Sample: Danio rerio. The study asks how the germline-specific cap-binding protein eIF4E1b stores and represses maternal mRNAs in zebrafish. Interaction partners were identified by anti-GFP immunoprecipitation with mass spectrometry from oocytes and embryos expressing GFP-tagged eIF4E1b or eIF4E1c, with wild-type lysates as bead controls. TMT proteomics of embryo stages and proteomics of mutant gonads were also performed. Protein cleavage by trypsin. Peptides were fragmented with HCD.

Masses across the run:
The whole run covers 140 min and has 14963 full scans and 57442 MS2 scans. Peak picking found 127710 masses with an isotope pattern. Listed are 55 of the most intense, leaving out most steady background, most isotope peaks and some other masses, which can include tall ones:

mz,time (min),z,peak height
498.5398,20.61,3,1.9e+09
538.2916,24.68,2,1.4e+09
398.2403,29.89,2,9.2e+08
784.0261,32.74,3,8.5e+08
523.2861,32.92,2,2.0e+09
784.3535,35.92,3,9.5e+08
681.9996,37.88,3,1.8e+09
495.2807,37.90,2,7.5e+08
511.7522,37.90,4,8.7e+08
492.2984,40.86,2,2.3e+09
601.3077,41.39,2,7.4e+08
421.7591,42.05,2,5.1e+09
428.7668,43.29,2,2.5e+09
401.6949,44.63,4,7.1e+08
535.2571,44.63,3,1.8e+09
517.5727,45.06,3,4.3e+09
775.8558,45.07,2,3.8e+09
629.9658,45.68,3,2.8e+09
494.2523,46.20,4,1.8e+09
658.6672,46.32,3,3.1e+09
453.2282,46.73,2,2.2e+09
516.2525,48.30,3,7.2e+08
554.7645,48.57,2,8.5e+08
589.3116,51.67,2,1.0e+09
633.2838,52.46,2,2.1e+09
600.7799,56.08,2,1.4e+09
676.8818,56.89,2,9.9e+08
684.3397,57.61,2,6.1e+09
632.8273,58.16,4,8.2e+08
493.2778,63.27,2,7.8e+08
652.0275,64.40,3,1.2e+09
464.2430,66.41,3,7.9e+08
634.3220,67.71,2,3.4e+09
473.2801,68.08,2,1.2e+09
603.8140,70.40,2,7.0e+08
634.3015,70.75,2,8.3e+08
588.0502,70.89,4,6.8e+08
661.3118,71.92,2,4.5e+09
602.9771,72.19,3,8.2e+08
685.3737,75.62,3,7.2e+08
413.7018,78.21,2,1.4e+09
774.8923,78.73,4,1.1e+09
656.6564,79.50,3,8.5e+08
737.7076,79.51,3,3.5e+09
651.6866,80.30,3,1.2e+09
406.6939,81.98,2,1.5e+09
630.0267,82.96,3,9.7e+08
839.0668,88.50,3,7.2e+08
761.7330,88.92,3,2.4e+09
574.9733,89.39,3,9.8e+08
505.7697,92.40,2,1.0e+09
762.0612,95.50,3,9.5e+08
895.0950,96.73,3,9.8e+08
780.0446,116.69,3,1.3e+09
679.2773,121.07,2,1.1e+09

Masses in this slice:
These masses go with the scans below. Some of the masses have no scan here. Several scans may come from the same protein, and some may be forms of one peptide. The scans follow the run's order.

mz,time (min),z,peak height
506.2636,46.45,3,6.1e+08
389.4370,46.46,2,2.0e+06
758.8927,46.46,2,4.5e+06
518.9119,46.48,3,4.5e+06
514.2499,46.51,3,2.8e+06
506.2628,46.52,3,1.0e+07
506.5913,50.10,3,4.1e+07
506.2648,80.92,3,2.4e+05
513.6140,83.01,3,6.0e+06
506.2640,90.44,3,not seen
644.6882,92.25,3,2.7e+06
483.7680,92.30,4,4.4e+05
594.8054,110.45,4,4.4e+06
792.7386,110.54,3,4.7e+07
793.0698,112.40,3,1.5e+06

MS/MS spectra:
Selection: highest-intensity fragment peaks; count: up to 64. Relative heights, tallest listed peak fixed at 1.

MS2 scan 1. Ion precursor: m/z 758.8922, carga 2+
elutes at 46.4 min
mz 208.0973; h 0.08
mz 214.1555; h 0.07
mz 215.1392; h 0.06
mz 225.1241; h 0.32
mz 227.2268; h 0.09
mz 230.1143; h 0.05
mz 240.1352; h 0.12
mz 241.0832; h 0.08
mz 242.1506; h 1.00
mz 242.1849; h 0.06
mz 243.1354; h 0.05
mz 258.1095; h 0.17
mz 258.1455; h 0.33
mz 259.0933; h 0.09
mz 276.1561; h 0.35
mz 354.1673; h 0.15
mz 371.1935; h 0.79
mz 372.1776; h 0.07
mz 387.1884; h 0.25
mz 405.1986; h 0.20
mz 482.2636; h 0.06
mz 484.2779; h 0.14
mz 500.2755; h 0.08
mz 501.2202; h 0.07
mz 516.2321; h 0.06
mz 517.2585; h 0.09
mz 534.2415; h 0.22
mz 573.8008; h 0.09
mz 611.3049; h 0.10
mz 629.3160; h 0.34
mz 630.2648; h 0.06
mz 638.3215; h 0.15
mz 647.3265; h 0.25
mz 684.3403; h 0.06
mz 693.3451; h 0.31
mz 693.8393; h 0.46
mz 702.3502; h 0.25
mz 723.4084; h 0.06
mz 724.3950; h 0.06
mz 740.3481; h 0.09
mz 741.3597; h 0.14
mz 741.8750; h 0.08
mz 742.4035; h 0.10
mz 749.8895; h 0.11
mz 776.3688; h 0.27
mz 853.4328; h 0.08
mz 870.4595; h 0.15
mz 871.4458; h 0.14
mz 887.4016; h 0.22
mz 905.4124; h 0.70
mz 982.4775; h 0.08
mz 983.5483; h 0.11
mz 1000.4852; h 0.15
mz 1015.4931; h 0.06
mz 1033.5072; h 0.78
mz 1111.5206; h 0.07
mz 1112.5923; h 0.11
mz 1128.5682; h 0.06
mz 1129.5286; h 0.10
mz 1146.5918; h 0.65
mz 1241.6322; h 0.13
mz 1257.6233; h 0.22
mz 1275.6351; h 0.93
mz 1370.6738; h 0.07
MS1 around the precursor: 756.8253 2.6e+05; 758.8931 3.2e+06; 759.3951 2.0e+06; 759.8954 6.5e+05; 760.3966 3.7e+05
Suggested sequence: LQELKEELEEEK (confidence 99%)
Source protein: Eukaryotic translation initiation factor 4E-binding protein 3-like (eif4ebp3l, Q98TT6)
Peak annotations: 276.1561 -> y(2) | 405.1986 -> y(3) | 534.2415 -> y(4) | 647.3265 -> y(5) | 776.3688 -> y(6) | 905.4124 -> y(7) | 1033.5072 -> y(8) | 517.2585 -> y(8)++ | 1146.5918 -> y(9) | 573.8008 -> y(9)++ | 1275.6351 -> y(10) | 638.3215 -> y(10)++ | 702.3502 -> y(11)++ | 242.1506 -> b(2) | 371.1935 -> b(3) | 484.2779 -> b(4) | 870.4595 -> b(7) | 983.5483 -> b(8) | 1112.5923 -> b(9) | 1241.6322 -> b(10) | 1370.6738 -> b(11) | 258.1455 -> y(2)-H2O | 387.1884 -> y(3)-H2O | 516.2321 -> y(4)-H2O | 629.3160 -> y(5)-H2O | 887.4016 -> y(7)-H2O | 1015.4931 -> y(8)-H2O | 1257.6233 -> y(10)-H2O | 693.3451 -> y(11)-H2O++ | 693.8393 -> y(11)-NH3++ | 225.1241 -> b(2)-NH3 | 354.1673 -> b(3)-NH3 | 723.4084 -> b(6)-H2O | 724.3950 -> b(6)-NH3 | 853.4328 -> b(7)-NH3 | 214.1555 -> a(2) | 749.8895 -> precursor-H2O++ | 215.1392 -> int EL-CO | 230.1143 -> int QE-CO | 241.0832 -> int EE-H2O | 242.1849 -> int LK | 243.1354 -> int EL | 258.1095 -> int QE | 259.0933 -> int EE | 372.1776 -> int EEL | 500.2755 -> int ELKE | 501.2202 -> int EELE

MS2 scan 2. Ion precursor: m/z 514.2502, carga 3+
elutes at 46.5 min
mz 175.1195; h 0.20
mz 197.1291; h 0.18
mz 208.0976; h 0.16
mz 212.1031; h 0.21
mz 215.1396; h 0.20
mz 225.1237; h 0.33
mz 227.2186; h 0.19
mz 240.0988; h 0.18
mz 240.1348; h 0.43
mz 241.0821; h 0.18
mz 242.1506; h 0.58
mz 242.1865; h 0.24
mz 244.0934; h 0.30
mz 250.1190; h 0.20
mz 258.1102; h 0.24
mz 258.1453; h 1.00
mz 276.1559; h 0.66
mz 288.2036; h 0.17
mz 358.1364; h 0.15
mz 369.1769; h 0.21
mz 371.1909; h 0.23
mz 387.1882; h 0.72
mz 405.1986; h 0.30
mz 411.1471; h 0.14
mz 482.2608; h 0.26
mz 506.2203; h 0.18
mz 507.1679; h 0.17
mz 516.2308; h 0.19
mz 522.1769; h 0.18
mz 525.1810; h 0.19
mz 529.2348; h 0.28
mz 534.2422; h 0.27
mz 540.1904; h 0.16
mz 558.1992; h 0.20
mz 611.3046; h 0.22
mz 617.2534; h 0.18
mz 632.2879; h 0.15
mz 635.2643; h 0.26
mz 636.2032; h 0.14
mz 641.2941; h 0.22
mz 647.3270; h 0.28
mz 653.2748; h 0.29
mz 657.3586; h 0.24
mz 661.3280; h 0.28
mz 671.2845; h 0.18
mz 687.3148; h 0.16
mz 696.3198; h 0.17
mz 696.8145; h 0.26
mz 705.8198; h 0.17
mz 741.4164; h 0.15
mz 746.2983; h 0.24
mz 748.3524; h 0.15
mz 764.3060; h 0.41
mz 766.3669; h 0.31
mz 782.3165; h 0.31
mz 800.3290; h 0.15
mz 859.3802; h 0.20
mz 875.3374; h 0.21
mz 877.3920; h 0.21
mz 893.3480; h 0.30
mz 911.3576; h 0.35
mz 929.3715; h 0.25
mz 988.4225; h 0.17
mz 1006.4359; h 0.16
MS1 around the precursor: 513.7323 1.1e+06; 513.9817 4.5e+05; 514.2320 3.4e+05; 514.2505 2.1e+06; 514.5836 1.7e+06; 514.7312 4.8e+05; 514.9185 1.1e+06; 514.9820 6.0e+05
Against scan 1, this peptide measures about 23.96 Da heavier. The peaks in common include scan 1's b(2), b(3), y(2), y(3), y(4) and y(5). Shifted by that mass, divided by the ion's charge: scan 1's y(6) to 800.3290, y(7) to 929.3715, y(8)++ to 529.2348.
Suggested sequence: LQELKEELEEEK with an aluminium ion in place of three protons (+23.958 Da); the site is not settled (confidence 90%)
Source protein: Eukaryotic translation initiation factor 4E-binding protein 3-like (eif4ebp3l, Q98TT6)
Peak annotations: 276.1559 -> y(2) | 405.1986 -> y(3) | 534.2422 -> y(4) | 647.3270 -> y(5) | 800.3290 -> y(6) | 929.3715 -> y(7) | 529.2348 -> y(8)++ | 242.1506 -> b(2) | 371.1909 -> b(3) | 741.4164 -> b(6) | 258.1453 -> y(2)-H2O | 387.1882 -> y(3)-H2O | 516.2308 -> y(4)-H2O | 782.3165 -> y(6)-H2O | 911.3576 -> y(7)-H2O | 641.2941 -> y(10)-H2O++ | 705.8198 -> y(11)-NH3++ | 225.1237 -> b(2)-NH3 | 877.3920 -> b(7)-NH3 | 240.0988 -> int QE-H2O | 242.1865 -> int LK | 258.1102 -> int QE | 411.1471 -> int KEE(+23.96) | 525.1810 -> int EE(+23.96)LE

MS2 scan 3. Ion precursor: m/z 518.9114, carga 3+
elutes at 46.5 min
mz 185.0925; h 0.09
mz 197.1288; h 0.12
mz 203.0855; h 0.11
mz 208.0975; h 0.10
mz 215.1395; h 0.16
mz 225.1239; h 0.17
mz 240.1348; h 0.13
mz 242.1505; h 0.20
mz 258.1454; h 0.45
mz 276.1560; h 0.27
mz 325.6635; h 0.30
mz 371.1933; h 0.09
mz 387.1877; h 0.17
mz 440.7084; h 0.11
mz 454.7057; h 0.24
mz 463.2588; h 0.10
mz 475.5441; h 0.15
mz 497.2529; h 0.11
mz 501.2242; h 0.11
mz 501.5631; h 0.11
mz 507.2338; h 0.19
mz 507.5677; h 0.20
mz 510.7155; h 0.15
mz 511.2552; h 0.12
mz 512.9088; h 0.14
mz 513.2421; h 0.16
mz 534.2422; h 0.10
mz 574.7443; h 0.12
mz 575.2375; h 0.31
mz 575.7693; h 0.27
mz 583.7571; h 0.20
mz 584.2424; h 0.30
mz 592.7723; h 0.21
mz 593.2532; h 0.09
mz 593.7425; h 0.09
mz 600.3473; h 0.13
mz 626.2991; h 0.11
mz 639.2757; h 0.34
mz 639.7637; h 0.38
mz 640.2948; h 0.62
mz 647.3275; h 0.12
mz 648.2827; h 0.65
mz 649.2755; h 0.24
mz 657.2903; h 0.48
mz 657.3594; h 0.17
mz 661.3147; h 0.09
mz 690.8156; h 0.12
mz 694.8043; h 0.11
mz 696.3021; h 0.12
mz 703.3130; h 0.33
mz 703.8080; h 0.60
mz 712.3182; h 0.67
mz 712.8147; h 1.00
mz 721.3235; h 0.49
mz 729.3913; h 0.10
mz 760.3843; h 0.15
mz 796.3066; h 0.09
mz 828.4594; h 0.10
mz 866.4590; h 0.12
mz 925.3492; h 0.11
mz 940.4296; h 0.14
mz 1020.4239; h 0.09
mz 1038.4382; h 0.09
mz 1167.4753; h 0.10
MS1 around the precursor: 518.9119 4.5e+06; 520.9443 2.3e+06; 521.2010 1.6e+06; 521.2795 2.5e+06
Against scan 1, this peptide measures about 37.94 Da heavier. Recurring here: scan 1's b(2), b(3), y(2), y(4) and y(5). Moved by the same mass, divided by the ion's charge: that scan's y(9)++ to 592.7723, y(10)++ to 657.2903, y(11)++ to 721.3235.
Suggested sequence: LQELKEELEEEK with a calcium ion in place of two protons (+37.947 Da) (unlocalised) (confidence 90%)
Source protein: Eukaryotic translation initiation factor 4E-binding protein 3-like (eif4ebp3l, Q98TT6)
Peak annotations: 276.1560 -> y(2) | 534.2422 -> y(4) | 647.3275 -> y(5) | 592.7723 -> y(9)++ | 657.2903 -> y(10)++ | 721.3235 -> y(11)++ | 242.1505 -> b(2) | 371.1933 -> b(3) | 454.7057 -> b(7)++ | 575.7693 -> b(9)++ | 640.2948 -> b(10)++ | 258.1454 -> y(2)-H2O | 387.1877 -> y(3)-H2O | 925.3492 -> y(7)-H2O | 648.2827 -> y(10)-H2O++ | 712.3182 -> y(11)-H2O++ | 712.8147 -> y(11)-NH3++ | 225.1239 -> b(2)-NH3 | 696.3021 -> b(11)-NH3++ | 512.9088 -> precursor-H2O+++ | 513.2421 -> precursor-NH3+++

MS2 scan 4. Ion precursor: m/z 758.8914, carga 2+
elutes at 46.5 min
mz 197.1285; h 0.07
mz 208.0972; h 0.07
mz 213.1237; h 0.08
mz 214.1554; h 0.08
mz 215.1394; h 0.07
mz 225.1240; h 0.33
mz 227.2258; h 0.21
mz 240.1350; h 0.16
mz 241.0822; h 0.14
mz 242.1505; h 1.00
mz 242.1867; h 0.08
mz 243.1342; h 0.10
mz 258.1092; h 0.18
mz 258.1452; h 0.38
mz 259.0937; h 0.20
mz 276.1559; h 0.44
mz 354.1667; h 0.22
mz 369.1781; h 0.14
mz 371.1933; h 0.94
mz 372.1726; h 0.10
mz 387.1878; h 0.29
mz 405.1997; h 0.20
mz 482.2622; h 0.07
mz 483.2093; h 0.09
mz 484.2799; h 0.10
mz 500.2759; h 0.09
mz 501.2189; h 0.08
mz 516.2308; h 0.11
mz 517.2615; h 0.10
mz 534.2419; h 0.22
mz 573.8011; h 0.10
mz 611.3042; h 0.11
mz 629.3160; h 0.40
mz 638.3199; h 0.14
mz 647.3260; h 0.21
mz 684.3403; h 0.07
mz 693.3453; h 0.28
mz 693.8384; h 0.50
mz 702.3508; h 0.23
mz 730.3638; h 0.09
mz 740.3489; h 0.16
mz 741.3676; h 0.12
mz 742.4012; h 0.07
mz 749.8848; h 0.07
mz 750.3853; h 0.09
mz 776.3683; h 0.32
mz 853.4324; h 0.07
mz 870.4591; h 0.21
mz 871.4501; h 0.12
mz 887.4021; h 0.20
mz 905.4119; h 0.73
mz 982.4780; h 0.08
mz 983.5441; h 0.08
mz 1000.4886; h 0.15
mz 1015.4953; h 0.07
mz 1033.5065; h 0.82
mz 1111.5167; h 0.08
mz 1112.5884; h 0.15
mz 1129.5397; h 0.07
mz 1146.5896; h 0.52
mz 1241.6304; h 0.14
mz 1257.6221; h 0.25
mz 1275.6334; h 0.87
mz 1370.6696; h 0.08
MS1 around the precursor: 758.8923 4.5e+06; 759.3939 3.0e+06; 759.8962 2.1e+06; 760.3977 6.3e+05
Same precursor as scan 1 and at about the same time. Recurring here: scan 1's y(7), y(8), y(8)++, y(9), y(9)++, y(10), y(10)++ and y(11)++.
Suggested sequence: LQELKEELEEEK (confidence 99%)
Source protein: Eukaryotic translation initiation factor 4E-binding protein 3-like (eif4ebp3l, Q98TT6)
Peak annotations: 276.1559 -> y(2) | 405.1997 -> y(3) | 534.2419 -> y(4) | 647.3260 -> y(5) | 776.3683 -> y(6) | 905.4119 -> y(7) | 1033.5065 -> y(8) | 517.2615 -> y(8)++ | 1146.5896 -> y(9) | 573.8011 -> y(9)++ | 1275.6334 -> y(10) | 638.3199 -> y(10)++ | 702.3508 -> y(11)++ | 242.1505 -> b(2) | 371.1933 -> b(3) | 484.2799 -> b(4) | 870.4591 -> b(7) | 983.5441 -> b(8) | 1112.5884 -> b(9) | 1241.6304 -> b(10) | 1370.6696 -> b(11) | 258.1452 -> y(2)-H2O | 387.1878 -> y(3)-H2O | 516.2308 -> y(4)-H2O | 629.3160 -> y(5)-H2O | 887.4021 -> y(7)-H2O | 1015.4953 -> y(8)-H2O | 1257.6221 -> y(10)-H2O | 693.3453 -> y(11)-H2O++ | 693.8384 -> y(11)-NH3++ | 225.1240 -> b(2)-NH3 | 354.1667 -> b(3)-NH3 | 853.4324 -> b(7)-NH3 | 214.1554 -> a(2) | 749.8848 -> precursor-H2O++ | 750.3853 -> precursor-NH3++ | 215.1394 -> int EL-CO | 241.0822 -> int EE-H2O | 242.1867 -> int LK | 243.1342 -> int EL | 258.1092 -> int QE | 259.0937 -> int EE | 500.2759 -> int ELKE | 501.2189 -> int EELE

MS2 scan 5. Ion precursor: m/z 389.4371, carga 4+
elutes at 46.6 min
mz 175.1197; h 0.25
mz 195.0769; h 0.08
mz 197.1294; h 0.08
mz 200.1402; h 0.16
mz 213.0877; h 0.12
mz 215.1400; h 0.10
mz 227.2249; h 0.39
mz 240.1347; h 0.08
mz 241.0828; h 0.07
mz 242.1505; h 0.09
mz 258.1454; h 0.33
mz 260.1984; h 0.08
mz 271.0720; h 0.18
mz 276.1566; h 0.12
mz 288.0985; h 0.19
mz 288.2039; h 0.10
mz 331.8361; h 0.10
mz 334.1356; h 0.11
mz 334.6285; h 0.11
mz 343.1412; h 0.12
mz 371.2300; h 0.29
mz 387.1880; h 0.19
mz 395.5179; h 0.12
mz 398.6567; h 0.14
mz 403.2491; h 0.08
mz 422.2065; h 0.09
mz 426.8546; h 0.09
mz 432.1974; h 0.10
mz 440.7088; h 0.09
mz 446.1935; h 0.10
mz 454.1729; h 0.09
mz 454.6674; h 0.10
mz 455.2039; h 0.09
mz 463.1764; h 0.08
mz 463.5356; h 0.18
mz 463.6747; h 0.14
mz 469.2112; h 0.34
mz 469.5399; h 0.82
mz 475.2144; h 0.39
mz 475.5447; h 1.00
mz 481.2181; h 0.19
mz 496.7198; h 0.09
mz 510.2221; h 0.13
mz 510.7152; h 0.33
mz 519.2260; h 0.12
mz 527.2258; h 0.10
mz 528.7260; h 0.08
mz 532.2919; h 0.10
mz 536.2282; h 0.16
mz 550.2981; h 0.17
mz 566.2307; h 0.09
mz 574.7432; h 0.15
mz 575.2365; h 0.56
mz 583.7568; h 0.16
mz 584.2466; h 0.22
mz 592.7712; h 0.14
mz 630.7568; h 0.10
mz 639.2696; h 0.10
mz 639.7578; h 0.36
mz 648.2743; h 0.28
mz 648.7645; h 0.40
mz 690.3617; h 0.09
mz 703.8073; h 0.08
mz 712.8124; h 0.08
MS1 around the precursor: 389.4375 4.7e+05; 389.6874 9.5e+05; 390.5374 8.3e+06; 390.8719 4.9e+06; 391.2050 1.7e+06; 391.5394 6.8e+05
Suggested sequence: LQELKEELEEEK + a calcium ion in place of two protons (+37.947 Da) (site open) (confidence 30%) or other (confidence 70%)
Source protein: Eukaryotic translation initiation factor 4E-binding protein 3-like (eif4ebp3l, Q98TT6), if the peptide is right
Peak annotations: 276.1566 -> y(2) | 536.2282 -> y(8)++ | 592.7712 -> y(9)++ | 395.5179 -> y(9)+++ | 481.2181 -> y(11)+++ | 242.1505 -> b(2) | 258.1454 -> y(2)-H2O | 387.1880 -> y(3)-H2O | 398.6567 -> y(6)-H2O++ | 463.1764 -> y(7)-H2O++ | 463.6747 -> y(7)-NH3++ | 527.2258 -> y(8)-H2O++ | 712.8124 -> y(11)-NH3++ | 446.1935 -> b(7)-NH3++ | 371.2300 -> int ELK

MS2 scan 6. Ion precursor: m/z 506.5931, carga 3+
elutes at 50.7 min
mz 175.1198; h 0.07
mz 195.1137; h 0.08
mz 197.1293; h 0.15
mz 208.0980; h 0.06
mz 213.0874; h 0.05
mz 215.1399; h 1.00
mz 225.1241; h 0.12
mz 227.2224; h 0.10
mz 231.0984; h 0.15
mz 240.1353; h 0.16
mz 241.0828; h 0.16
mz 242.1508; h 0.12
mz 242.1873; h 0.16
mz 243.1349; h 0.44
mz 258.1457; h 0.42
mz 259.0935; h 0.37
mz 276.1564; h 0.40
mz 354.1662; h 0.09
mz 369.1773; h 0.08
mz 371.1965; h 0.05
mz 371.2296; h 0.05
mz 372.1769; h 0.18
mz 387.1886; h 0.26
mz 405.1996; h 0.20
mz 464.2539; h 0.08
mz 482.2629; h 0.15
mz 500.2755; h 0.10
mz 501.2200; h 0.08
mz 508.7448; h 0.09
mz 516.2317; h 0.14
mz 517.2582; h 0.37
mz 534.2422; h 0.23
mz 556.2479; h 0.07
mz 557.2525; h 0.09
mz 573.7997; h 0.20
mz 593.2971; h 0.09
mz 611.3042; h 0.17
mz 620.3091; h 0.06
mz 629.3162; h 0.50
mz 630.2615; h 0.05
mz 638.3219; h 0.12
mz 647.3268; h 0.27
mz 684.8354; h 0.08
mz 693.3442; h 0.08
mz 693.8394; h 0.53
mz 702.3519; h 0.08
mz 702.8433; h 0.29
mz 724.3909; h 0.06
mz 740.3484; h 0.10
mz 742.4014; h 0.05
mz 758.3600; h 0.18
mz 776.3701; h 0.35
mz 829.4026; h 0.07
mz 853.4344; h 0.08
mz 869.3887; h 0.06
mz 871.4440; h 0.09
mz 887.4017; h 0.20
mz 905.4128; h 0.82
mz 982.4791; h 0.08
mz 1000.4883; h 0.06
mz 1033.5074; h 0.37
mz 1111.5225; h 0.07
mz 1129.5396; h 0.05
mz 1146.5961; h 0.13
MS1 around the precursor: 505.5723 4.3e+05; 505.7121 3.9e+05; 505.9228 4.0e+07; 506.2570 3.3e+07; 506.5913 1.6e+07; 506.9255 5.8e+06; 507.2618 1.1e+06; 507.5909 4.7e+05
Relative to scan 1, this peptide measures about 0.99 Da heavier. Shared peaks include scan 1's y(5), y(6), y(7), y(8), y(8)++, y(9), y(9)++ and y(10)++. Moved by the same mass, divided by the ion's charge: scan 1's b(2) to 243.1349, b(3) to 372.1769, b(7) to 871.4440, y(11)++ to 702.8433.
Suggested sequence: LQ(+0.98)ELKEELEEEK (confidence 98%)
Source protein: Eukaryotic translation initiation factor 4E-binding protein 3-like (eif4ebp3l, Q98TT6)
Peak annotations: 276.1564 -> y(2) | 405.1996 -> y(3) | 534.2422 -> y(4) | 647.3268 -> y(5) | 776.3701 -> y(6) | 905.4128 -> y(7) | 1033.5074 -> y(8) | 517.2582 -> y(8)++ | 1146.5961 -> y(9) | 573.7997 -> y(9)++ | 638.3219 -> y(10)++ | 702.8433 -> y(11)++ | 243.1349 -> b(2) | 372.1769 -> b(3) | 742.4014 -> b(6) | 871.4440 -> b(7) | 258.1457 -> y(2)-H2O | 387.1886 -> y(3)-H2O | 516.2317 -> y(4)-H2O | 629.3162 -> y(5)-H2O | 758.3600 -> y(6)-H2O | 887.4017 -> y(7)-H2O | 508.7448 -> y(8)-NH3++ | 693.8394 -> y(11)-H2O++ | 225.1241 -> b(2)-H2O | 354.1662 -> b(3)-H2O | 724.3909 -> b(6)-H2O | 853.4344 -> b(7)-H2O | 215.1399 -> a(2) | 231.0984 -> int Q(+0.98)E-CO | 241.0828 -> int Q(+0.98)E-H2O | 242.1873 -> int LK | 259.0935 -> int Q(+0.98)E | 371.2296 -> int ELK | 500.2755 -> int Q(+0.98)ELK | 501.2200 -> int EELE

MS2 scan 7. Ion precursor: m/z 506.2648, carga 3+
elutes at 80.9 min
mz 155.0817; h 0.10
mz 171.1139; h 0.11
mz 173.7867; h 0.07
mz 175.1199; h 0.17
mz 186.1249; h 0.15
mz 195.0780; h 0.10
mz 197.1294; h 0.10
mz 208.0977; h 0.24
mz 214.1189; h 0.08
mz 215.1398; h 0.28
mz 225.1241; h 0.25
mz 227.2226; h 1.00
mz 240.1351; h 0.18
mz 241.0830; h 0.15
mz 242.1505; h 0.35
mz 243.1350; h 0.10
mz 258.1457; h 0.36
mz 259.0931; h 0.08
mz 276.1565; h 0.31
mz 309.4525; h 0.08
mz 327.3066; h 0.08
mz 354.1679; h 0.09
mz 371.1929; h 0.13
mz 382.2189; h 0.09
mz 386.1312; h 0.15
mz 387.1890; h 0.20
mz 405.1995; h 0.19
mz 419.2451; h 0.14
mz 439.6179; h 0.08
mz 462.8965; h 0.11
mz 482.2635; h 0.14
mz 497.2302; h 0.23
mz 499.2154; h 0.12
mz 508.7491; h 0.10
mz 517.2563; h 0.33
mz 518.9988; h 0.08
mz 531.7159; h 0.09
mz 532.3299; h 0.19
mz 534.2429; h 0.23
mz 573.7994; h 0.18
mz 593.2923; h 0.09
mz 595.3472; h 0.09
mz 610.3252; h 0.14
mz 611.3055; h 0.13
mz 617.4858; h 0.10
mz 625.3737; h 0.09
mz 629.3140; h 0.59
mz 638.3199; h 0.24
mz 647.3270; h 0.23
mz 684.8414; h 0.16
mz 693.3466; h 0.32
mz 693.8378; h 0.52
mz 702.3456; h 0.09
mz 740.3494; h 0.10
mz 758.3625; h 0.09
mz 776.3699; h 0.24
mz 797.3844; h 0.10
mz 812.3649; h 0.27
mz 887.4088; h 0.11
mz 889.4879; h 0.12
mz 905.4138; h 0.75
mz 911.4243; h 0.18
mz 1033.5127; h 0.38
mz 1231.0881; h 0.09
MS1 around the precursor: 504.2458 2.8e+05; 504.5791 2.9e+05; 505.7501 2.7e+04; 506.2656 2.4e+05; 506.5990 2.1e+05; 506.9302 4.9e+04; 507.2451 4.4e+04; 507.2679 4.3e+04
The same neutral mass as scan 1, in a different charge state, but 35 min later. Shared peaks include scan 1's y(5), y(6), y(7), y(8), y(8)++, y(9)++, y(10)++ and y(11)++.
Suggested sequence: LQELKEELEEEK (confidence 99%)
Source protein: Eukaryotic translation initiation factor 4E-binding protein 3-like (eif4ebp3l, Q98TT6)
Peak annotations: 276.1565 -> y(2) | 405.1995 -> y(3) | 534.2429 -> y(4) | 647.3270 -> y(5) | 776.3699 -> y(6) | 905.4138 -> y(7) | 1033.5127 -> y(8) | 517.2563 -> y(8)++ | 573.7994 -> y(9)++ | 638.3199 -> y(10)++ | 702.3456 -> y(11)++ | 242.1505 -> b(2) | 371.1929 -> b(3) | 258.1457 -> y(2)-H2O | 387.1890 -> y(3)-H2O | 629.3140 -> y(5)-H2O | 758.3625 -> y(6)-H2O | 887.4088 -> y(7)-H2O | 508.7491 -> y(8)-NH3++ | 693.3466 -> y(11)-H2O++ | 693.8378 -> y(11)-NH3++ | 225.1241 -> b(2)-NH3 | 354.1679 -> b(3)-NH3 | 595.3472 -> b(5)-NH3 | 215.1398 -> int EL-CO | 241.0830 -> int EE-H2O | 243.1350 -> int EL | 259.0931 -> int EE

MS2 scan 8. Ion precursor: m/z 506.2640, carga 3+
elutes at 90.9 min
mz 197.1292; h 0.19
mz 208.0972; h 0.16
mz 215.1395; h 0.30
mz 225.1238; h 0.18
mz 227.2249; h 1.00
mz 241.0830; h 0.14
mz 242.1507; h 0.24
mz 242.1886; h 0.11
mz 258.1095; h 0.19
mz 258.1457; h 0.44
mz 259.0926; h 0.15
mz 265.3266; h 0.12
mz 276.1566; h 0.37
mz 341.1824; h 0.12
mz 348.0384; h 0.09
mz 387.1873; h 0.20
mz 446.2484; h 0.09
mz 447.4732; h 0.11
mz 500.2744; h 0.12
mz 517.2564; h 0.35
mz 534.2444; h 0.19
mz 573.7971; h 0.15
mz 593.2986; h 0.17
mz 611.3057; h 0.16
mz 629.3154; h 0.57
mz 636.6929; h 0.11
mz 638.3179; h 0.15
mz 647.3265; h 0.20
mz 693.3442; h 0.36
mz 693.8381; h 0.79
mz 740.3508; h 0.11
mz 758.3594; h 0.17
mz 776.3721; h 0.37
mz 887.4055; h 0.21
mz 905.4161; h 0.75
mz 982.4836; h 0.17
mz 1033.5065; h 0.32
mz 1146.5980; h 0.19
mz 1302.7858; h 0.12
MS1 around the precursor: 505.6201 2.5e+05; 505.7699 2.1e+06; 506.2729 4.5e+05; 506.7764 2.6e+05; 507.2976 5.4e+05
Same neutral mass as scan 1, at another charge, but 44 min later. The peaks in common include that scan's y(5), y(6), y(7), y(8), y(8)++, y(9), y(9)++ and y(10)++.
Suggested sequence: LQELKEELEEEK (confidence 99%)
Source protein: Eukaryotic translation initiation factor 4E-binding protein 3-like (eif4ebp3l, Q98TT6)
Peak annotations: 276.1566 -> y(2) | 534.2444 -> y(4) | 647.3265 -> y(5) | 776.3721 -> y(6) | 905.4161 -> y(7) | 1033.5065 -> y(8) | 517.2564 -> y(8)++ | 1146.5980 -> y(9) | 573.7971 -> y(9)++ | 638.3179 -> y(10)++ | 242.1507 -> b(2) | 258.1457 -> y(2)-H2O | 387.1873 -> y(3)-H2O | 629.3154 -> y(5)-H2O | 758.3594 -> y(6)-H2O | 887.4055 -> y(7)-H2O | 693.3442 -> y(11)-H2O++ | 693.8381 -> y(11)-NH3++ | 225.1238 -> b(2)-NH3 | 241.0830 -> int EE-H2O | 242.1886 -> int LK | 258.1095 -> int QE | 259.0926 -> int EE | 500.2744 -> int ELKE

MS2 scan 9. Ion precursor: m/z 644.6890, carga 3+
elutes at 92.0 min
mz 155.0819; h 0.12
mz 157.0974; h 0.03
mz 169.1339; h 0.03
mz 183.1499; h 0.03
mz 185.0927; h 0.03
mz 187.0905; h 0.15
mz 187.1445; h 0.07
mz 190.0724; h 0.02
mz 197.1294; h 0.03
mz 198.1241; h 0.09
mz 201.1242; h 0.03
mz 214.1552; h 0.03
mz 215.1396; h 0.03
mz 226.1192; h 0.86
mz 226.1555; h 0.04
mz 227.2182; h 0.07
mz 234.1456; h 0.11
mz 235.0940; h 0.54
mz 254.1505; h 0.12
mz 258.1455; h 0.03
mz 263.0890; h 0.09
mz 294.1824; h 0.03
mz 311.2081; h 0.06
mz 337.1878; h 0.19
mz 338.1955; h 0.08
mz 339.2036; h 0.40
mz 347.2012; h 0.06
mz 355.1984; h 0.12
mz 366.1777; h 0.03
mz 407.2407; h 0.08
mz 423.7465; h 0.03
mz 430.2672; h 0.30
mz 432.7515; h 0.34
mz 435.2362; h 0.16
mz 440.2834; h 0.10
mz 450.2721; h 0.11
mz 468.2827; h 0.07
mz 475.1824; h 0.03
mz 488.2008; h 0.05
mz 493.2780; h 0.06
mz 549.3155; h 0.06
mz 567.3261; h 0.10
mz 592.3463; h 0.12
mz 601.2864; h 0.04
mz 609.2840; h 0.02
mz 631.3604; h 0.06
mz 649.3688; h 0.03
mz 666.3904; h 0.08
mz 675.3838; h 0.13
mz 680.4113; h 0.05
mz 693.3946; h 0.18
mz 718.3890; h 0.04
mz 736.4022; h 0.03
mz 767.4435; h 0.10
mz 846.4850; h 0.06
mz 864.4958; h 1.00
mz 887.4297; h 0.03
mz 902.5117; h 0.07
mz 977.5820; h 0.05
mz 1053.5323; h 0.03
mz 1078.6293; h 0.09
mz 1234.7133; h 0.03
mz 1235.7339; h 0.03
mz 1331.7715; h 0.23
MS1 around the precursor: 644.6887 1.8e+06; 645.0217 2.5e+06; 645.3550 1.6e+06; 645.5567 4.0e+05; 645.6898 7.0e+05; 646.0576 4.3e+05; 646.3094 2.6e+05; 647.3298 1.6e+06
Suggested sequence: C[+45.9877]LPQIPGVTIPSLHPVSK (confidence 90%)
Source protein: Eukaryotic translation initiation factor 4E-binding protein 3-like (eif4ebp3l, Q98TT6)
Peak annotations: 234.1456 -> y(2) | 430.2672 -> y(4) | 567.3261 -> y(5) | 680.4113 -> y(6) | 767.4435 -> y(7) | 864.4958 -> y(8) | 432.7515 -> y(8)++ | 977.5820 -> y(9) | 1078.6293 -> y(10) | 1234.7133 -> y(12) | 1331.7715 -> y(13) | 666.3904 -> y(13)++ | 263.0890 -> b(2) | 488.2008 -> b(4) | 601.2864 -> b(5) | 549.3155 -> y(5)-H2O | 846.4850 -> y(8)-H2O | 423.7465 -> y(8)-H2O++ | 235.0940 -> a(2) | 155.0819 -> int PG | 157.0974 -> int GV | 169.1339 -> int PV-CO | 185.0927 -> int PS | 187.1445 -> int TI-CO | 197.1294 -> int PV | 198.1241 -> int PQ-CO | 201.1242 -> int VT | 215.1396 -> int TI | 226.1192 -> int PQ | 254.1505 -> int PGV | 258.1455 -> int GVT | 339.2036 -> int LPQ | 355.1984 -> int PGVT | 435.2362 -> int PSLH | 468.2827 -> int PGVTI | 493.2780 -> int PQIPG | 592.3463 -> int PQIPGV | 631.3604 -> int PSLHPV

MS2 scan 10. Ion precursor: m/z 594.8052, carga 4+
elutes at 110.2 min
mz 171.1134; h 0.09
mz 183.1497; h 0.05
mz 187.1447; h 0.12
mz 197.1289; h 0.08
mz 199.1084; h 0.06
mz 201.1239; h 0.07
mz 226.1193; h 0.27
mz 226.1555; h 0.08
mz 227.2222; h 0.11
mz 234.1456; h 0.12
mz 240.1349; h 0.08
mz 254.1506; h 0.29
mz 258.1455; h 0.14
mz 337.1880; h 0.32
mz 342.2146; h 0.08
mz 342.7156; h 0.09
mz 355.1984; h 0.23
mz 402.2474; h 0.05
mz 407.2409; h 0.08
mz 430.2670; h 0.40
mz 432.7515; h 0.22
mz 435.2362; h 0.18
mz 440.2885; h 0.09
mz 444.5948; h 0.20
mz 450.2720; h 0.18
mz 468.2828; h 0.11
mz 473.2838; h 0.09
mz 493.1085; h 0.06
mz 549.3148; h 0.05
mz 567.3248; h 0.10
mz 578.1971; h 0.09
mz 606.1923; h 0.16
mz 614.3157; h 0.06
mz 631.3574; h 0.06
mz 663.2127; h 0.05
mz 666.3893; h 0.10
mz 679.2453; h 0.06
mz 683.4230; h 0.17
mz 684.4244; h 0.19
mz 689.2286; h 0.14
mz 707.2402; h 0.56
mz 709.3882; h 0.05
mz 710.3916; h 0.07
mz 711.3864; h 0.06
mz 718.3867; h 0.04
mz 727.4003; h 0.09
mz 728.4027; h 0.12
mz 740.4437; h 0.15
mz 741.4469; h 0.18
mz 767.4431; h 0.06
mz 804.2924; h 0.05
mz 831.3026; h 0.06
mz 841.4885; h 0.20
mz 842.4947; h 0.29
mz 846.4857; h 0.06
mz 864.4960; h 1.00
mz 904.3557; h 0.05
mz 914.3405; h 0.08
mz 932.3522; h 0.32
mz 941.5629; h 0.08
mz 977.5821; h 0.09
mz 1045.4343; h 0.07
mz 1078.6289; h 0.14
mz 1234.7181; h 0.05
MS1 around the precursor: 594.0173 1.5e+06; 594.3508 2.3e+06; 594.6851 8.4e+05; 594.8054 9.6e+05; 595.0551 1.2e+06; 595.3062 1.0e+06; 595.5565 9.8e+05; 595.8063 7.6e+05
Compared with scan 9, this peptide measures about 444.15 Da heavier. Shared peaks include that scan's y(5), y(7), y(8), y(8)++, y(9), y(10), y(12) and y(13)++. Shifted by that mass: that scan's b(2) to 707.2402 (b(6) here), b(4) to 932.3522 (b(8) here), b(5) to 1045.4343 (b(9) here).
Suggested sequence: TPPC[+45.9877]C[+45.9877]LPQIPGVTIPSLHPVSK (confidence 90%)
Source protein: Eukaryotic translation initiation factor 4E-binding protein 3-like (eif4ebp3l, Q98TT6)
Peak annotations: 234.1456 -> y(2) | 430.2670 -> y(4) | 567.3248 -> y(5) | 767.4431 -> y(7) | 864.4960 -> y(8) | 432.7515 -> y(8)++ | 977.5821 -> y(9) | 1078.6289 -> y(10) | 1234.7181 -> y(12) | 666.3893 -> y(13)++ | 444.5948 -> y(13)+++ | 199.1084 -> b(2) | 707.2402 -> b(6) | 804.2924 -> b(7) | 932.3522 -> b(8) | 1045.4343 -> b(9) | 549.3148 -> y(5)-H2O | 846.4857 -> y(8)-H2O | 689.2286 -> b(6)-H2O | 914.3405 -> b(8)-H2O | 171.1134 -> a(2) | 679.2453 -> a(6) | 904.3557 -> a(8) | 197.1289 -> int PV | 201.1239 -> int VT | 226.1193 -> int PQ | 240.1349 -> int GVT-H2O | 254.1506 -> int PGV | 258.1455 -> int GVT | 355.1984 -> int PGVT | 435.2362 -> int PSLH | 468.2828 -> int PGVTI | 493.1085 -> int PPC[+45.9877]C[+45.9877] | 606.1923 -> int PPC[+45.9877]C[+45.9877]L | 631.3574 -> int PSLHPV
Probably co-isolated: QLDSGLLLVTGPLAINR, charge 3, m/z 594.02; its peaks: 402.2474 -> y(3) | 473.2838 -> y(4) | 614.3157 -> b(6) | 683.4230 -> y(6) | 727.4003 -> b(7) | 740.4437 -> y(7) | 841.4885 -> y(8)

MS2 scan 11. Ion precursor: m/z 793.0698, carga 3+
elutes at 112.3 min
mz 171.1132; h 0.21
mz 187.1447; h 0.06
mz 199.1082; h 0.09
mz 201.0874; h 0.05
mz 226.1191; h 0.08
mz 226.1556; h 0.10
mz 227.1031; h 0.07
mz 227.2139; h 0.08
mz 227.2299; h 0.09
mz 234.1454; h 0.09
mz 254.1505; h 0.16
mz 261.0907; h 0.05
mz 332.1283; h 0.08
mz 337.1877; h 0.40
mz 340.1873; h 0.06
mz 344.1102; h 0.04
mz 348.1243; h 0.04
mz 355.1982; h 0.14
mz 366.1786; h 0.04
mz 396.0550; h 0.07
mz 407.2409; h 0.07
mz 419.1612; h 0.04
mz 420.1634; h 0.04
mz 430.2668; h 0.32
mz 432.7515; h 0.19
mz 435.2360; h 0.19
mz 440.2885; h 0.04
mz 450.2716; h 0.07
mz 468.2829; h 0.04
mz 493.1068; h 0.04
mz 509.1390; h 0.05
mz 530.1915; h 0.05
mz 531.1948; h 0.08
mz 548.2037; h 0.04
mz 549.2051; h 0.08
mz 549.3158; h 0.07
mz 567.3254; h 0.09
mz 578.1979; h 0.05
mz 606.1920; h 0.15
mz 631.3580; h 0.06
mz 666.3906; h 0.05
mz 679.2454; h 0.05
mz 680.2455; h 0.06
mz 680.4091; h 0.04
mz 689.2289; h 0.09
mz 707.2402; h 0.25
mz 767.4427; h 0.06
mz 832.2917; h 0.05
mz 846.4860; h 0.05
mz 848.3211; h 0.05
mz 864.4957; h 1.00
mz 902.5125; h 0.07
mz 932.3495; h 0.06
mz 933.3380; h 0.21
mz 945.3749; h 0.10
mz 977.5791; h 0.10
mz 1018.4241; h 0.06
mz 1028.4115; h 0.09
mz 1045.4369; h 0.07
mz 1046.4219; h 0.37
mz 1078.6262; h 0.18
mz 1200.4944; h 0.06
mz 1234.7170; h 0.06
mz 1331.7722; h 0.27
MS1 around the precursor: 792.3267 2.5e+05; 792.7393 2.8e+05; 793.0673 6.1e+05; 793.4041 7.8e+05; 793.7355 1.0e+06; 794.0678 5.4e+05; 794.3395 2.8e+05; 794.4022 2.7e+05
Suggested sequence: TPPC[+45.9877]C[+45.9877]LPQIPGVTIPSLHPVSK via the M+1 peak (confidence 85%) or other (confidence 15%)
Source protein: Eukaryotic translation initiation factor 4E-binding protein 3-like (eif4ebp3l, Q98TT6)
Peak annotations: 234.1454 -> y(2) | 430.2668 -> y(4) | 567.3254 -> y(5) | 680.4091 -> y(6) | 767.4427 -> y(7) | 864.4957 -> y(8) | 432.7515 -> y(8)++ | 977.5791 -> y(9) | 1078.6262 -> y(10) | 1234.7170 -> y(12) | 1331.7722 -> y(13) | 666.3906 -> y(13)++ | 199.1082 -> b(2) | 707.2402 -> b(6) | 932.3495 -> b(8) | 1045.4369 -> b(9) | 549.3158 -> y(5)-H2O | 846.4860 -> y(8)-H2O | 689.2289 -> b(6)-H2O | 1028.4115 -> b(9)-NH3 | 171.1132 -> a(2) | 679.2454 -> a(6) | 226.1191 -> int PQ | 254.1505 -> int PGV | 344.1102 -> int PPC[+45.9877] | 355.1982 -> int PGVT | 396.0550 -> int PC[+45.9877]C[+45.9877] | 435.2360 -> int PSLH | 468.2829 -> int PGVTI | 493.1068 -> int PPC[+45.9877]C[+45.9877] | 509.1390 -> int PC[+45.9877]C[+45.9877]L | 606.1920 -> int PPC[+45.9877]C[+45.9877]L | 631.3580 -> int PSLHPV | 680.2455 -> a(6) isotope

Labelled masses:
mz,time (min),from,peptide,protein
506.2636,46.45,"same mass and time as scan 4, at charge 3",LQELKEELEEEK,eif4ebp3l
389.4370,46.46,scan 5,"LQELKEELEEEK, carrying a calcium ion in place of two protons (+37.947 Da) at an undetermined site (only a guess)","eif4ebp3l, if the peptide is right"
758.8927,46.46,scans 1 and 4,LQELKEELEEEK,eif4ebp3l
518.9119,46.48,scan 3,LQELKEELEEEK + a calcium ion in place of two protons (+37.947 Da) (site open),eif4ebp3l
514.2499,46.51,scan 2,"LQELKEELEEEK and an aluminium ion in place of three protons (+23.958 Da), position not fixed by the fragments",eif4ebp3l
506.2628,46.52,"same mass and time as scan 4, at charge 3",LQELKEELEEEK,eif4ebp3l
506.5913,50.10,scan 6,LQ(+0.98)ELKEELEEEK,eif4ebp3l
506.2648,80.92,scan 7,LQELKEELEEEK,eif4ebp3l
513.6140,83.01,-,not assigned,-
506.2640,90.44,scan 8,LQELKEELEEEK,eif4ebp3l
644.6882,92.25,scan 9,C[+45.9877]LPQIPGVTIPSLHPVSK,eif4ebp3l
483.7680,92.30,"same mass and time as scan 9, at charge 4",C[+45.9877]LPQIPGVTIPSLHPVSK,eif4ebp3l
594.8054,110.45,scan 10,TPPC[+45.9877]C[+45.9877]LPQIPGVTIPSLHPVSK,eif4ebp3l
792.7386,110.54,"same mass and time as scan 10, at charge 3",TPPC[+45.9877]C[+45.9877]LPQIPGVTIPSLHPVSK,eif4ebp3l
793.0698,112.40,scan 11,TPPC[+45.9877]C[+45.9877]LPQIPGVTIPSLHPVSK via the M+1 peak,eif4ebp3l

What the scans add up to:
- Scans 1, 2, 3, 4, 6, 7, 8, 9, 10 and 11: 3 peptides of Eukaryotic translation initiation factor 4E-binding protein 3-like (eif4ebp3l, Q98TT6). These scans cover residues 66-99 of its 112 residues. Scan 5 may belong here too.